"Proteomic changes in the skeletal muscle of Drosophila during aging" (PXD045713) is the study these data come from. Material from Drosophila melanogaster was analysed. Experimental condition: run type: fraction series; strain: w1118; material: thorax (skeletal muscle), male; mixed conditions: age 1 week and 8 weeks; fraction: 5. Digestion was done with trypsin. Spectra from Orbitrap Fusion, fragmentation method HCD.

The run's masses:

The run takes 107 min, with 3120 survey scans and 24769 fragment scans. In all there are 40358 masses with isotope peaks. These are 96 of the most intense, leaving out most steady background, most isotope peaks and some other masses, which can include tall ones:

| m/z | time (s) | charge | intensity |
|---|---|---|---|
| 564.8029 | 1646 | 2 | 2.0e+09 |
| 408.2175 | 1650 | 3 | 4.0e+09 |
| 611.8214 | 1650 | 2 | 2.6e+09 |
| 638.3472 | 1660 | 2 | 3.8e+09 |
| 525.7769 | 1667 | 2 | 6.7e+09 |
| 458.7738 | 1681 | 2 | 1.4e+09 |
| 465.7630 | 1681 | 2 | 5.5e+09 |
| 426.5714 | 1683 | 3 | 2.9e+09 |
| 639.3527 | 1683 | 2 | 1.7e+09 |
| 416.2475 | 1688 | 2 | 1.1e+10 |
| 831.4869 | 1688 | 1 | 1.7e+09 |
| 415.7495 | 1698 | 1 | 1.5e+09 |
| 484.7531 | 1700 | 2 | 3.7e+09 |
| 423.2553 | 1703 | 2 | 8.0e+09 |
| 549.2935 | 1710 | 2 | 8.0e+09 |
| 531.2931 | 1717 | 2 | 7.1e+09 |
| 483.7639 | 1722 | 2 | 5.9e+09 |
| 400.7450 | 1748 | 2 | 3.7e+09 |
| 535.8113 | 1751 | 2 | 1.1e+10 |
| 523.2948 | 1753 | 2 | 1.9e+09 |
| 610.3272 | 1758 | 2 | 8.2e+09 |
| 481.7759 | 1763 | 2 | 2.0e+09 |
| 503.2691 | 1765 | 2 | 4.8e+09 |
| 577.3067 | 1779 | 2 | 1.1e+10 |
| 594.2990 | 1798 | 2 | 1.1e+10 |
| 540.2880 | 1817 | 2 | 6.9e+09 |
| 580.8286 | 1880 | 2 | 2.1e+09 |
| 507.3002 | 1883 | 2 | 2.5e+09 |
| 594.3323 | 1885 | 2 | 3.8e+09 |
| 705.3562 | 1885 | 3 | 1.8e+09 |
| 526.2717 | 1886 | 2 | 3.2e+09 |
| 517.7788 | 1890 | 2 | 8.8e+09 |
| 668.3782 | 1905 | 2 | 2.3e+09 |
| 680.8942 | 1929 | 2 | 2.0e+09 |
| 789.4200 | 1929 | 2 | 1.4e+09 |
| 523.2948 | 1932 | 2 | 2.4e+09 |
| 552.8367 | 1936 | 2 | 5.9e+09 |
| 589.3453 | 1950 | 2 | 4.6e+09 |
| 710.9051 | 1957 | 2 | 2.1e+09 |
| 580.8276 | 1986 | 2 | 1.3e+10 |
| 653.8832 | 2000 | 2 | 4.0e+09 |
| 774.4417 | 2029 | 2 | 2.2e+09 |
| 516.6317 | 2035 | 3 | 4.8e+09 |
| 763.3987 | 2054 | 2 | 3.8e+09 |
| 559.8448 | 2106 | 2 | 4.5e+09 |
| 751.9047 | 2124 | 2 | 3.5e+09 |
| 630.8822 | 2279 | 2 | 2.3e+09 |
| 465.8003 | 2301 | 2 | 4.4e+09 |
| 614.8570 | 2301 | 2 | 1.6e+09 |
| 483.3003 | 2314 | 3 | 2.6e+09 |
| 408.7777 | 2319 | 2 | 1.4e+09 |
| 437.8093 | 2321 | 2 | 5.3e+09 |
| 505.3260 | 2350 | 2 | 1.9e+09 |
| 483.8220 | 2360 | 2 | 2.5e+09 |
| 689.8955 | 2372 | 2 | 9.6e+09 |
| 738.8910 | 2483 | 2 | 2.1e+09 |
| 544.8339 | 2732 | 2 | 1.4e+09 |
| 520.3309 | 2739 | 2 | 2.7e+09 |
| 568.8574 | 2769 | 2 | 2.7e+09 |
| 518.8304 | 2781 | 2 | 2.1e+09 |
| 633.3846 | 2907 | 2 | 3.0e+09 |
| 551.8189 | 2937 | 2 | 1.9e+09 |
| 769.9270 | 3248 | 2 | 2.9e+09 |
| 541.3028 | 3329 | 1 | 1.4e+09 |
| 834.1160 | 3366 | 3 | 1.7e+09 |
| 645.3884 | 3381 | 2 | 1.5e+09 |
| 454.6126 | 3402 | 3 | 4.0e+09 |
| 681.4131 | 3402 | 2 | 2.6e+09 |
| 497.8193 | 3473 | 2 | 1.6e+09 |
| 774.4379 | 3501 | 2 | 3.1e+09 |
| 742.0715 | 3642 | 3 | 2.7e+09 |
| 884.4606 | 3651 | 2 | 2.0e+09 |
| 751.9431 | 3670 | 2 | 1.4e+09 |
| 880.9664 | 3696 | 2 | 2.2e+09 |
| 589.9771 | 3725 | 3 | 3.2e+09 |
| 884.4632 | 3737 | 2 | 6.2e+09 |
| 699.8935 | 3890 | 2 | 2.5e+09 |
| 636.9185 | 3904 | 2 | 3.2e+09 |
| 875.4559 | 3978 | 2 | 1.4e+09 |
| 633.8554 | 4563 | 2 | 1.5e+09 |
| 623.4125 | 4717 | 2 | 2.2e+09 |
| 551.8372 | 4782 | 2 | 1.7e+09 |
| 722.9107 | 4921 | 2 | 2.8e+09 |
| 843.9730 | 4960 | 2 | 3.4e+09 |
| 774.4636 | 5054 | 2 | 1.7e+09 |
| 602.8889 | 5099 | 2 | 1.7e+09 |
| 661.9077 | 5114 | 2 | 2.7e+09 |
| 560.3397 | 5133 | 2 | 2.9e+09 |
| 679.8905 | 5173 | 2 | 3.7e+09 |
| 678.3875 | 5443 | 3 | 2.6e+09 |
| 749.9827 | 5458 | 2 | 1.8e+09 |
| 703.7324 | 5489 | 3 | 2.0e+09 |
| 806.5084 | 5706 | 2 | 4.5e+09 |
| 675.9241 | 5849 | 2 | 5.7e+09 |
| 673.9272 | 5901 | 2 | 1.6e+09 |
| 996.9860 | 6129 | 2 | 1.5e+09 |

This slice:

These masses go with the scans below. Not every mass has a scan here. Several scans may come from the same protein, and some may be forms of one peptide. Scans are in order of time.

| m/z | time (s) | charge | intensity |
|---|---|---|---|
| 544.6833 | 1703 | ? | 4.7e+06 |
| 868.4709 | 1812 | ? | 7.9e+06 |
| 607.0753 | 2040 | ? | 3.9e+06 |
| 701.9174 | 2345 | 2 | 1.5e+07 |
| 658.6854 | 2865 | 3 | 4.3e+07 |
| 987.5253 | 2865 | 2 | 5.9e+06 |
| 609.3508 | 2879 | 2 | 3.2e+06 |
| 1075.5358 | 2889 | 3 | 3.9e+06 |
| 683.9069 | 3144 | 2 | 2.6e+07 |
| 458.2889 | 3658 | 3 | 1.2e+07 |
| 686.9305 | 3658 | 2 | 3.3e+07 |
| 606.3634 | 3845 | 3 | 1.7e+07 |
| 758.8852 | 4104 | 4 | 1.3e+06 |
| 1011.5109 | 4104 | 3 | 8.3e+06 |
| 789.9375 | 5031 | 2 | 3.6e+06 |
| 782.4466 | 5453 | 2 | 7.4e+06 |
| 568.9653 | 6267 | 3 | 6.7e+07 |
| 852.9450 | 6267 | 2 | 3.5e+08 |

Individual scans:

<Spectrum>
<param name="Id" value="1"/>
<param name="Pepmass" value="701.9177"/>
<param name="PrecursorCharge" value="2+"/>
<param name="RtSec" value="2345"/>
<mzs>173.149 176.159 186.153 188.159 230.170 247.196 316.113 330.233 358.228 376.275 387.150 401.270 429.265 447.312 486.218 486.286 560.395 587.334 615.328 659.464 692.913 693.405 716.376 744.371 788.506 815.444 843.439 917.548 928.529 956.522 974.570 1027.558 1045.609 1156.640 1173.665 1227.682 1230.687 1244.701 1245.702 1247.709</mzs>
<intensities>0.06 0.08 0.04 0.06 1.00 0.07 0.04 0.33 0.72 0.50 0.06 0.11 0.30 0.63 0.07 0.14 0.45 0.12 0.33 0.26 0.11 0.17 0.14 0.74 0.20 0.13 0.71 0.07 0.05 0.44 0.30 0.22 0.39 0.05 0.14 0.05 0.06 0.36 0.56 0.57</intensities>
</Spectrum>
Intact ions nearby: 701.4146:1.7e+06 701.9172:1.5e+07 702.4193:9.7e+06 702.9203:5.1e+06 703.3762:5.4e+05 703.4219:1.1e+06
Candidate sequences:
#1 (+229.16)-QAGEEVIAK(+229.16), 99%
From: Retinoblastoma family protein (Rbf, Q24472)
Peak assignments: 230.170 is cleaved tag, 316.113 is int GEE, 330.233 is y4++, 358.228 is b1+, 376.275 is y1+, 387.150 is int AGEE, 401.270 is a2+, 429.265 is b2+, 447.312 is y2+, 486.286 is b3+, 560.395 is y3+, 587.334 is a4+, 615.328 is b4+, 659.464 is y4+, 692.913 is precursor-H2O++, 693.405 is precursor-NH3++, 716.376 is a5+, 744.371 is b5+, 788.506 is y5+, 815.444 is a6+, 843.439 is b6+, 917.548 is y6+, 928.529 is a7+, 956.522 is b7+, 974.570 is y7+, 1027.558 is b8+, 1045.609 is y8+

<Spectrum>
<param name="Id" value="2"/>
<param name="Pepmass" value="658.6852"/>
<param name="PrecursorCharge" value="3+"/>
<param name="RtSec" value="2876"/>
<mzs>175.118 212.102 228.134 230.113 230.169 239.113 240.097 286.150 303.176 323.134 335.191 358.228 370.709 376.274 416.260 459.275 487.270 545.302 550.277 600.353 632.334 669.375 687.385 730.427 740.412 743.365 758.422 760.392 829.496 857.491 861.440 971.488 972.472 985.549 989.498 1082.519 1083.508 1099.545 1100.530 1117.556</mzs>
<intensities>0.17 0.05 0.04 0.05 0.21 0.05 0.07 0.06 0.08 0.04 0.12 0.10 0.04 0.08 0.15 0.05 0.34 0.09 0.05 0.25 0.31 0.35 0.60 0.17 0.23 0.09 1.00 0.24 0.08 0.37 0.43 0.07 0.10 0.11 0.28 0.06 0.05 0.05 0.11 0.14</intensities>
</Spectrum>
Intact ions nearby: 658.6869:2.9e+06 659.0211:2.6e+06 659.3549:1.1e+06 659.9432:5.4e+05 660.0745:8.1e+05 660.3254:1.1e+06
Candidate sequences:
#1 (+229.16)-QELSAVQQTQSELQR, 99%
From: Aluminum tubes, isoform G (alt, Q960Y8)
Peak assignments: 175.118 is y1+, 212.102 is int QT-H2O, 228.134 is int VQ, 230.113 is int QT, 230.169 is cleaved tag, 286.150 is y2-NH3+, 303.176 is y2+, 358.228 is b1+, 416.260 is y3+, 459.275 is a2+, 487.270 is b2+, 545.302 is y4+, 550.277 is y9-H2O++, 600.353 is b3+, 632.334 is y5+, 669.375 is b4-H2O+, 687.385 is b4+, 730.427 is a5+, 740.412 is b5-H2O+, 743.365 is y6-NH3+, 758.422 is b5+, 760.392 is y6+, 829.496 is a6+, 857.491 is b6+, 861.440 is y7+, 971.488 is y8-H2O+, 972.472 is y8-NH3+, 985.549 is b7+, 989.498 is y8+, 1099.545 is y9-H2O+, 1100.530 is y9-NH3+, 1117.556 is y9+

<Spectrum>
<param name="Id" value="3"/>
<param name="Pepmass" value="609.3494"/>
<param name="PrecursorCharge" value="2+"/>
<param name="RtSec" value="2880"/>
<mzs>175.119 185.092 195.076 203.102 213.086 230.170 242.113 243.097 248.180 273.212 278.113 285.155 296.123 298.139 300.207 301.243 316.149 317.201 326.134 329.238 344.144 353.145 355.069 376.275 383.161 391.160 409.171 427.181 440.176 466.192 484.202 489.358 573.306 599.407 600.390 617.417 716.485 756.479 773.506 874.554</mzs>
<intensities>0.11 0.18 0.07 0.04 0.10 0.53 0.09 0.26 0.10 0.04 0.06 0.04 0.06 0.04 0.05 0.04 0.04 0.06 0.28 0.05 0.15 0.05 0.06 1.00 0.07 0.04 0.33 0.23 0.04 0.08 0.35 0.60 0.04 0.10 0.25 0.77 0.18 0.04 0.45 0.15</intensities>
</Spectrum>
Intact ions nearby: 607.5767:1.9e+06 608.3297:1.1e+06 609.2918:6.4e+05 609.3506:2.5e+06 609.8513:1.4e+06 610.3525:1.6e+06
Candidate sequences:
#1 (+42.01)-AETTGVQIK(+229.16), 99%
From: FI02855p (CG13339-RA, B3DML5)
Peak assignments: 185.092 is int TT-H2O, 203.102 is int TT, 230.170 is cleaved tag, 243.097 is b2+, 285.155 is int GVQ, 316.149 is a3+, 326.134 is b3-H2O+, 344.144 is b3+, 376.275 is y1+, 427.181 is b4-H2O+, 484.202 is b5-H2O+, 489.358 is y2+, 599.407 is y3-H2O+, 600.390 is y3-NH3+, 617.417 is y3+, 716.485 is y4+, 756.479 is y5-NH3+, 773.506 is y5+, 874.554 is y6+

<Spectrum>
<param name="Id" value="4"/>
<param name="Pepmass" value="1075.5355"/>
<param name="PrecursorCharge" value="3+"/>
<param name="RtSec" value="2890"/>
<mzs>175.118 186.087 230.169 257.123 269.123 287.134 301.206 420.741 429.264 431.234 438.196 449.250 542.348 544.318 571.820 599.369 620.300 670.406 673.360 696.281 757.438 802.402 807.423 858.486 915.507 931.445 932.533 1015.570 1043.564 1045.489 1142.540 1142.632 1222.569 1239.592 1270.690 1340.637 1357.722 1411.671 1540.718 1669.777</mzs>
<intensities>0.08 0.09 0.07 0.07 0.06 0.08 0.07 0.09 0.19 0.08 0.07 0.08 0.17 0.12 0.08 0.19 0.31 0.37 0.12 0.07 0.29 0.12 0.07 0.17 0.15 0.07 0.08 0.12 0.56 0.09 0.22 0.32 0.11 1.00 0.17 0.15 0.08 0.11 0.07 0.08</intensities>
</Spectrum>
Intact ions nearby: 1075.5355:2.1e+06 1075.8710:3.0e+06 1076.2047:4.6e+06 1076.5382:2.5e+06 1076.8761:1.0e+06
Candidate sequences:
#1 (+229.16)-AQLGASTGQVQSAQGAEATPPNEEELNAAR, 99%
From: General vesicular transport factor p115 (p115, Q9W3N6)
Peak assignments: 175.118 is y1+, 186.087 is int GQ, 230.169 is cleaved tag, 257.123 is int AQG, 269.123 is int TGQ-H2O, 287.134 is int TGQ, 301.206 is b1+, 429.264 is b2+, 431.234 is y4+, 438.196 is int PPNE, 542.348 is b3+, 544.318 is y5+, 599.369 is b4+, 620.300 is y11++, 670.406 is b5+, 673.360 is y6+, 696.281 is int PPNEEE, 757.438 is b6+, 802.402 is y7+, 858.486 is b7+, 915.507 is b8+, 931.445 is y8+, 1015.570 is a9+, 1043.564 is b9+, 1045.489 is y9+, 1142.540 is y10+, 1142.632 is b10+, 1222.569 is y11-NH3+, 1239.592 is y11+, 1270.690 is b11+, 1340.637 is y12+, 1357.722 is b12+, 1411.671 is y13+, 1540.718 is y14+

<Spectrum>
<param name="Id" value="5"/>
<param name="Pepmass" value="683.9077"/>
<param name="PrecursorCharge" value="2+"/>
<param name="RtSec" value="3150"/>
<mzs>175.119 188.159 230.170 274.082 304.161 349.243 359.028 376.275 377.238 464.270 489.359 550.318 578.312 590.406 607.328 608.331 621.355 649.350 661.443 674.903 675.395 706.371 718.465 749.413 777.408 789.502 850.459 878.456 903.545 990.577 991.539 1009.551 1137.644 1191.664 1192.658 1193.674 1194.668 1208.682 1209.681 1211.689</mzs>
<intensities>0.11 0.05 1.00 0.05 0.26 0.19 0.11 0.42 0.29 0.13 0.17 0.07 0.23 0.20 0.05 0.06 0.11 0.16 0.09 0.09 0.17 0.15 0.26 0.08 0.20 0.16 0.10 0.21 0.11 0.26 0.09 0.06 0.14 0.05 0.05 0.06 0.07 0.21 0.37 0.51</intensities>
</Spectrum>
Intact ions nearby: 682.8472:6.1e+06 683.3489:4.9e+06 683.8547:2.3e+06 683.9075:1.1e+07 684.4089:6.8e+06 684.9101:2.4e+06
Candidate sequences:
#1 (+229.16)-FSNAGATLK(+229.16), 99%
From: Klaroid protein (koi, A0A0B4KEE4)
Peak assignments: 230.170 is cleaved tag, 349.243 is a1+, 376.275 is y1+, 377.238 is b1+, 464.270 is b2+, 489.359 is y2+, 550.318 is a3+, 578.312 is b3+, 590.406 is y3+, 621.355 is a4+, 649.350 is b4+, 661.443 is y4+, 674.903 is precursor-H2O++, 675.395 is precursor-NH3++, 706.371 is b5+, 718.465 is y5+, 749.413 is a6+, 777.408 is b6+, 789.502 is y6+, 850.459 is a7+, 878.456 is b7+, 903.545 is y7+, 990.577 is y8+, 991.539 is b8+

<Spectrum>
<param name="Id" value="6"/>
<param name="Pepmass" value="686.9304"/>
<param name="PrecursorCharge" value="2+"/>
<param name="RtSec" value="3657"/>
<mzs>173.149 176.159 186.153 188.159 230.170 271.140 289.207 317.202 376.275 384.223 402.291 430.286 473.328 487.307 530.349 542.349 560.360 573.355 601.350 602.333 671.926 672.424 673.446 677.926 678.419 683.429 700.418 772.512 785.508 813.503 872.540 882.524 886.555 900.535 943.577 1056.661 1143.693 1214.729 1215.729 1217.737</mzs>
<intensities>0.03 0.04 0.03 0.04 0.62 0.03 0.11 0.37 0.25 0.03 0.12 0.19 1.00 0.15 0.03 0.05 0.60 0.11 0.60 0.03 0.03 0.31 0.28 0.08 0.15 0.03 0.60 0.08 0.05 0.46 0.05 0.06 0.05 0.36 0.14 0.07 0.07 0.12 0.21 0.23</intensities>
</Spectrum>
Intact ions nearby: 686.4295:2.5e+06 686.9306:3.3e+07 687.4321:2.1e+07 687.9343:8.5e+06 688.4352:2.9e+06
Candidate sequences:
#1 (+229.16)-SLGNVISPK(+229.16), 99%
From: isoleucine--tRNA ligase (CG5414-RA, C4XVL0)
Peak assignments: 230.170 is cleaved tag, 271.140 is int GNV, 289.207 is a1+, 317.202 is b1+, 376.275 is y1+, 384.223 is int LGNV, 402.291 is a2+, 430.286 is b2+, 473.328 is y2+, 487.307 is b3+, 542.349 is y3-H2O+, 560.360 is y3+, 573.355 is a4+, 601.350 is b4+, 672.424 is a5+, 673.446 is y4+, 677.926 is precursor-H2O++, 678.419 is precursor-NH3++, 700.418 is b5+, 772.512 is y5+, 785.508 is a6+, 813.503 is b6+, 872.540 is a7+, 882.524 is b7-H2O+, 886.555 is y6+, 900.535 is b7+, 943.577 is y7+, 1056.661 is y8+

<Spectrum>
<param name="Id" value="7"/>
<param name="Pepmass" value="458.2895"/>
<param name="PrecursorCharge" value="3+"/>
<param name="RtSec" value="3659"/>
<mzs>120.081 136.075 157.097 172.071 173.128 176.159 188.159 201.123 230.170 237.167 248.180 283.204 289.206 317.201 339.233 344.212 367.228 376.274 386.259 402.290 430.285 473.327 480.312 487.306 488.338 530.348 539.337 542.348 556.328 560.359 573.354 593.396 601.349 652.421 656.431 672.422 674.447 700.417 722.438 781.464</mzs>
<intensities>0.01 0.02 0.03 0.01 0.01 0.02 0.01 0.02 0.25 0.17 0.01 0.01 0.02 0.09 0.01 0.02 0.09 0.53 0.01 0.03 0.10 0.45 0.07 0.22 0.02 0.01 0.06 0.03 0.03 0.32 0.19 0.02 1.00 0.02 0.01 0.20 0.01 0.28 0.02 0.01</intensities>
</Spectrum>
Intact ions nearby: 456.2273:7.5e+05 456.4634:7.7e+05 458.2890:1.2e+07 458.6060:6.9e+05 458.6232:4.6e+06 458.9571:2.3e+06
Same neutral mass as scan 6, at another charge and at about the same time. Shared peaks include that scan's b1+, b2+, b3+, b4+, b5+, y1+, y2+ and y3+.
Candidate sequences:
#1 (+229.16)-SLGNVISPK(+229.16), 99%
From: isoleucine--tRNA ligase (CG5414-RA, C4XVL0)
Peak assignments: 172.071 is int GN, 173.128 is int IS-CO, 201.123 is int IS, 230.170 is cleaved tag, 237.167 is y2++, 289.206 is a1+, 317.201 is b1+, 376.274 is y1+, 402.290 is a2+, 430.285 is b2+, 473.327 is y2+, 487.306 is b3+, 542.348 is y3-H2O+, 560.359 is y3+, 573.354 is a4+, 601.349 is b4+, 672.422 is a5+, 700.417 is b5+

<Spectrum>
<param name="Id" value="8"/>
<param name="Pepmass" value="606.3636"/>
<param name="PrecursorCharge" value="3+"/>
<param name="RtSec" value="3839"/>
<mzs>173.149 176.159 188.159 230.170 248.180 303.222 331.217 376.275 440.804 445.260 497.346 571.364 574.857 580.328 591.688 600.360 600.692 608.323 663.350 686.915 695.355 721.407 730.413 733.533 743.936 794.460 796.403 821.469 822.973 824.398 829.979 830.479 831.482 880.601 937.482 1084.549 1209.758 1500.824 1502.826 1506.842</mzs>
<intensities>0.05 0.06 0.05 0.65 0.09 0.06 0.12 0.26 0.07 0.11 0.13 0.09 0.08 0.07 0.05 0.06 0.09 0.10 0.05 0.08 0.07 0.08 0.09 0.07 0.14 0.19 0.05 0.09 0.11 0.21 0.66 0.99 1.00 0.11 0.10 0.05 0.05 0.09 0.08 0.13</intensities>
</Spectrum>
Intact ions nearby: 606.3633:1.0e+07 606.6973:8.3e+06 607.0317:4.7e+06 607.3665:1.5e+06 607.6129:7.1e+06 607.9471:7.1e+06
Candidate sequences:
#1 (+229.16)-TNYSEIFK(+229.16)K(+229.16), 99%
From: RE45833p (Fundc1, Q9VL16)
Peak assignments: 230.170 is cleaved tag, 303.222 is a1+, 331.217 is b1+, 376.275 is y1+, 440.804 is y3++, 445.260 is b2+, 497.346 is y4++, 580.328 is a3+, 600.360 is precursor-H2O+++, 600.692 is precursor-NH3+++, 608.323 is b3+, 686.915 is y7++, 695.355 is b4+, 721.407 is b8++, 733.533 is y2+, 743.936 is y8++, 796.403 is a5+, 824.398 is b5+, 880.601 is y3+, 937.482 is b6+, 1084.549 is b7+, 1209.758 is y6+

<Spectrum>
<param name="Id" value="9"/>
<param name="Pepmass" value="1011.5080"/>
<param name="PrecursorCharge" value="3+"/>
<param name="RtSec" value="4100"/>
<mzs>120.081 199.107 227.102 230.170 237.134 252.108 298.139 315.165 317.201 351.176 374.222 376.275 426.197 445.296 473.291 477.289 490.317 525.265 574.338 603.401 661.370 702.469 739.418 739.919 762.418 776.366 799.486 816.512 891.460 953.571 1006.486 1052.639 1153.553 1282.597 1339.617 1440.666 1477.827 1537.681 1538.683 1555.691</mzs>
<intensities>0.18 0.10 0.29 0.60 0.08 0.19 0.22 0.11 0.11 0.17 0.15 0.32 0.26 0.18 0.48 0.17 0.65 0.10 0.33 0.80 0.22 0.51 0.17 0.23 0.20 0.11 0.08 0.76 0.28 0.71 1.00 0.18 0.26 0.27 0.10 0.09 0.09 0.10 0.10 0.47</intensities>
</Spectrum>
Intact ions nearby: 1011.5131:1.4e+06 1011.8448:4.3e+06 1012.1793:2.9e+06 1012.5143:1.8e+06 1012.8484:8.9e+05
Candidate sequences:
#1 (+229.16)-SGVTSTEDFEGTDPEAQVHNVINK(+229.16), 99%
From: WD repeat domain 62, isoform G (Wdr62, M9PB01)
Peak assignments: 120.081 is imm(F), 199.107 is int PE-CO, 227.102 is int PE, 230.170 is cleaved tag, 237.134 is int VH, 252.108 is int HN, 298.139 is int PEA, 317.201 is b1+, 351.176 is int VHN, 374.222 is b2+, 376.275 is y1+, 426.197 is int PEAQ, 445.296 is a3+, 473.291 is b3+, 477.289 is y6++, 490.317 is y2+, 525.265 is int PEAQV, 574.338 is b4+, 603.401 is y3+, 661.370 is b5+, 702.469 is y4+, 739.418 is y11++, 739.919 is y11++ iso1, 762.418 is b6+, 799.486 is y5-NH3+, 816.512 is y5+, 891.460 is b7+, 953.571 is y6+, 1006.486 is b8+, 1052.639 is y7+, 1153.553 is b9+, 1282.597 is b10+, 1339.617 is b11+, 1440.666 is b12+, 1477.827 is y11+, 1537.681 is b13-H2O+, 1538.683 is b13-H2O+ iso1, 1555.691 is b13+

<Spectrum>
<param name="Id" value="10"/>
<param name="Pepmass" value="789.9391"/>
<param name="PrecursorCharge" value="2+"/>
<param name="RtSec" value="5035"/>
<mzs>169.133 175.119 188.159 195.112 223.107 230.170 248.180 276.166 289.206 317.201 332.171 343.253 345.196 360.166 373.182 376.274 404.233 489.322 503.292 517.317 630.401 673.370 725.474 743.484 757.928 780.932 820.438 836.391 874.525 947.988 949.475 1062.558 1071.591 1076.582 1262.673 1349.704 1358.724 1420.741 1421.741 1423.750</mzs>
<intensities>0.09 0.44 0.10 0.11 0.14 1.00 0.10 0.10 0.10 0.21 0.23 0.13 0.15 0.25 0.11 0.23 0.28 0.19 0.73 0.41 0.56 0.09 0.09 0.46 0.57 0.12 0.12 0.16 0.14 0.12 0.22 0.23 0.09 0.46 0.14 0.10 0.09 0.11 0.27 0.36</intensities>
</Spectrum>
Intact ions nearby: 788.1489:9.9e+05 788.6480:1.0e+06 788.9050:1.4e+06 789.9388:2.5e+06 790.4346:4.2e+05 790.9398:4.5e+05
Candidate sequences:
#1 (+229.16)-SSILLMSDISQR, 99%
From: Klaroid protein (koi, A0A0B4KEE4)
Peak assignments: 175.119 is y1+, 230.170 is cleaved tag, 289.206 is a1+, 317.201 is b1+, 373.182 is y3-NH3+, 404.233 is b2+, 489.322 is a3+, 503.292 is y4+, 517.317 is b3+, 630.401 is b4+, 725.474 is b5-H2O+, 743.484 is b5+, 780.932 is precursor-H2O++, 836.391 is y7+, 874.525 is b6+, 949.475 is y8+, 1062.558 is y9+, 1076.582 is b8+, 1262.673 is y11+

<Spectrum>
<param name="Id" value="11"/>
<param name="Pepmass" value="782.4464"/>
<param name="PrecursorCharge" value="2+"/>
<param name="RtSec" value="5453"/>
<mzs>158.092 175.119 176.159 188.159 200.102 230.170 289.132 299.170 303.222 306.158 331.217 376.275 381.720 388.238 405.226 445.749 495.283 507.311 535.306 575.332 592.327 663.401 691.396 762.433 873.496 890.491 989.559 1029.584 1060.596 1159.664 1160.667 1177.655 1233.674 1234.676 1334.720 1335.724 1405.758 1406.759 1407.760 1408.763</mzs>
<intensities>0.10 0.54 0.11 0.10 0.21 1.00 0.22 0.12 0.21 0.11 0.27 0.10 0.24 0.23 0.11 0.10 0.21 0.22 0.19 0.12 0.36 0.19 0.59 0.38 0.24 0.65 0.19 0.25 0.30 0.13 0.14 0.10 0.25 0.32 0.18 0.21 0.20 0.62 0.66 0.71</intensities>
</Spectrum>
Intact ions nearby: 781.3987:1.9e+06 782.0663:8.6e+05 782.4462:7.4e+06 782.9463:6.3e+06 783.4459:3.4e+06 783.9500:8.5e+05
Candidate sequences:
#1 (+229.16)-TGFGVAQVAVVMR, 99%
From: Epoxide hydrolase (Jheh2, Q8SZM7)
Peak assignments: 158.092 is y1-NH3+, 175.119 is y1+, 200.102 is int AQ, 230.170 is cleaved tag, 289.132 is y2-NH3+, 299.170 is int VAQ, 303.222 is a1+, 306.158 is y2+, 331.217 is b1+, 388.238 is b2+, 405.226 is y3+, 507.311 is a3+, 535.306 is b3+, 575.332 is y5+, 592.327 is b4+, 663.401 is a5+, 691.396 is b5+, 762.433 is b6+, 873.496 is y8+, 890.491 is b7+, 989.559 is b8+, 1029.584 is y10+, 1060.596 is b9+, 1159.664 is b10+, 1160.667 is b10+ iso1, 1233.674 is y12+, 1234.676 is y12+ iso1

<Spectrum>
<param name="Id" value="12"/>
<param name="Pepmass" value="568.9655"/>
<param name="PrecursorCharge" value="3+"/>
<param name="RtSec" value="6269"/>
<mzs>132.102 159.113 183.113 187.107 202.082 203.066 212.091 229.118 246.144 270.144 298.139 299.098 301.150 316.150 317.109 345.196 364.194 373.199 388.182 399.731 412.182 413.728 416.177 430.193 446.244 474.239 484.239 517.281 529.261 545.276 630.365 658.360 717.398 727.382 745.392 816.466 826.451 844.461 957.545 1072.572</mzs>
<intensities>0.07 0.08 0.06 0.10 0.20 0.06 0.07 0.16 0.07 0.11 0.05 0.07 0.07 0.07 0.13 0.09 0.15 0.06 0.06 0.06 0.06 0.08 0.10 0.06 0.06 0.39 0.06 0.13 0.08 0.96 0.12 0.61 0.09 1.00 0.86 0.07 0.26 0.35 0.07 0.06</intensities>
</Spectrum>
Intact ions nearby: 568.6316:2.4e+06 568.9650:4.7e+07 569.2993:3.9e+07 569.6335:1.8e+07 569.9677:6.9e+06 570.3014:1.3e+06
Candidate sequences:
#1 (+229.16)-DEALSVLDSNVSNL, 99%
From: Malate dehydrogenase (Mdh1, Q8MQS7)
Peak assignments: 132.102 is y1+, 159.113 is int SV-CO, 187.107 is int SV, 202.082 is int SN, 203.066 is int DS, 229.118 is y2-NH3+, 246.144 is y2+, 299.098 is int DSN-H2O, 301.150 is int SNV, 316.150 is y3-NH3+, 317.109 is int DSN, 345.196 is b1+, 388.182 is int SNVS, 416.177 is int DSNV, 430.193 is int LDSN, 446.244 is a2+, 474.239 is b2+, 517.281 is a3+, 529.261 is y5-NH3+, 545.276 is b3+, 630.365 is a4+, 658.360 is b4+, 717.398 is a5+, 727.382 is b5-H2O+, 745.392 is b5+, 816.466 is a6+, 826.451 is b6-H2O+, 844.461 is b6+, 957.545 is b7+, 1072.572 is b8+

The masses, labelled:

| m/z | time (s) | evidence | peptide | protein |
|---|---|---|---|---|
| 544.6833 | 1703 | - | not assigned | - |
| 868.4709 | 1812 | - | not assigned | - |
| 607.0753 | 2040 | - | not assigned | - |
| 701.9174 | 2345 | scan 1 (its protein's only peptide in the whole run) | (+229.16)-QAGEEVIAK(+229.16) | Rbf (rests on one peptide) |
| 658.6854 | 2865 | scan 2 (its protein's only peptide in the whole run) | (+229.16)-QELSAVQQTQSELQR | alt (rests on one peptide) |
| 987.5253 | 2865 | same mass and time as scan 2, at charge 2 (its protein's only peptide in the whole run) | (+229.16)-QELSAVQQTQSELQR | alt (rests on one peptide) |
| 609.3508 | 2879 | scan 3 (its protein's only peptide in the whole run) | (+42.01)-AETTGVQIK(+229.16) | FI02855p (B3DML5) (rests on one peptide) |
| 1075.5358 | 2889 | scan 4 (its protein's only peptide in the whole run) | (+229.16)-AQLGASTGQVQSAQGAEATPPNEEELNAAR | p115 (rests on one peptide) |
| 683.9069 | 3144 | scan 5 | (+229.16)-FSNAGATLK(+229.16) | koi |
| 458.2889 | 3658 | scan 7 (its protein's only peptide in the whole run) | (+229.16)-SLGNVISPK(+229.16) | isoleucine--tRNA ligase (C4XVL0) (rests on one peptide) |
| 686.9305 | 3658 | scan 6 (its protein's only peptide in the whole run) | (+229.16)-SLGNVISPK(+229.16) | isoleucine--tRNA ligase (C4XVL0) (rests on one peptide) |
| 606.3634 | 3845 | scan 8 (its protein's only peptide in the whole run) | (+229.16)-TNYSEIFK(+229.16)K(+229.16) | Fundc1 (rests on one peptide) |
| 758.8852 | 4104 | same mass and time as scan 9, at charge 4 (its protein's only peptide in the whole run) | (+229.16)-SGVTSTEDFEGTDPEAQVHNVINK(+229.16) | Wdr62 (rests on one peptide) |
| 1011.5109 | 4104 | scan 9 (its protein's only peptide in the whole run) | (+229.16)-SGVTSTEDFEGTDPEAQVHNVINK(+229.16) | Wdr62 (rests on one peptide) |
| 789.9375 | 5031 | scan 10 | (+229.16)-SSILLMSDISQR | koi |
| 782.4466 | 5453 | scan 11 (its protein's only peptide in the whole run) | (+229.16)-TGFGVAQVAVVMR | Jheh2 (rests on one peptide) |
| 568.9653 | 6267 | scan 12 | (+229.16)-DEALSVLDSNVSNL | Mdh1 |
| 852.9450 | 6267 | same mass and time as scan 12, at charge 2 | (+229.16)-DEALSVLDSNVSNL | Mdh1 |

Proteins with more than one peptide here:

- Scans 5 and 10: 2 peptides of Klaroid protein (koi, A0A0B4KEE4). These scans cover residues 392-400 and 734-745 of its 965 residues.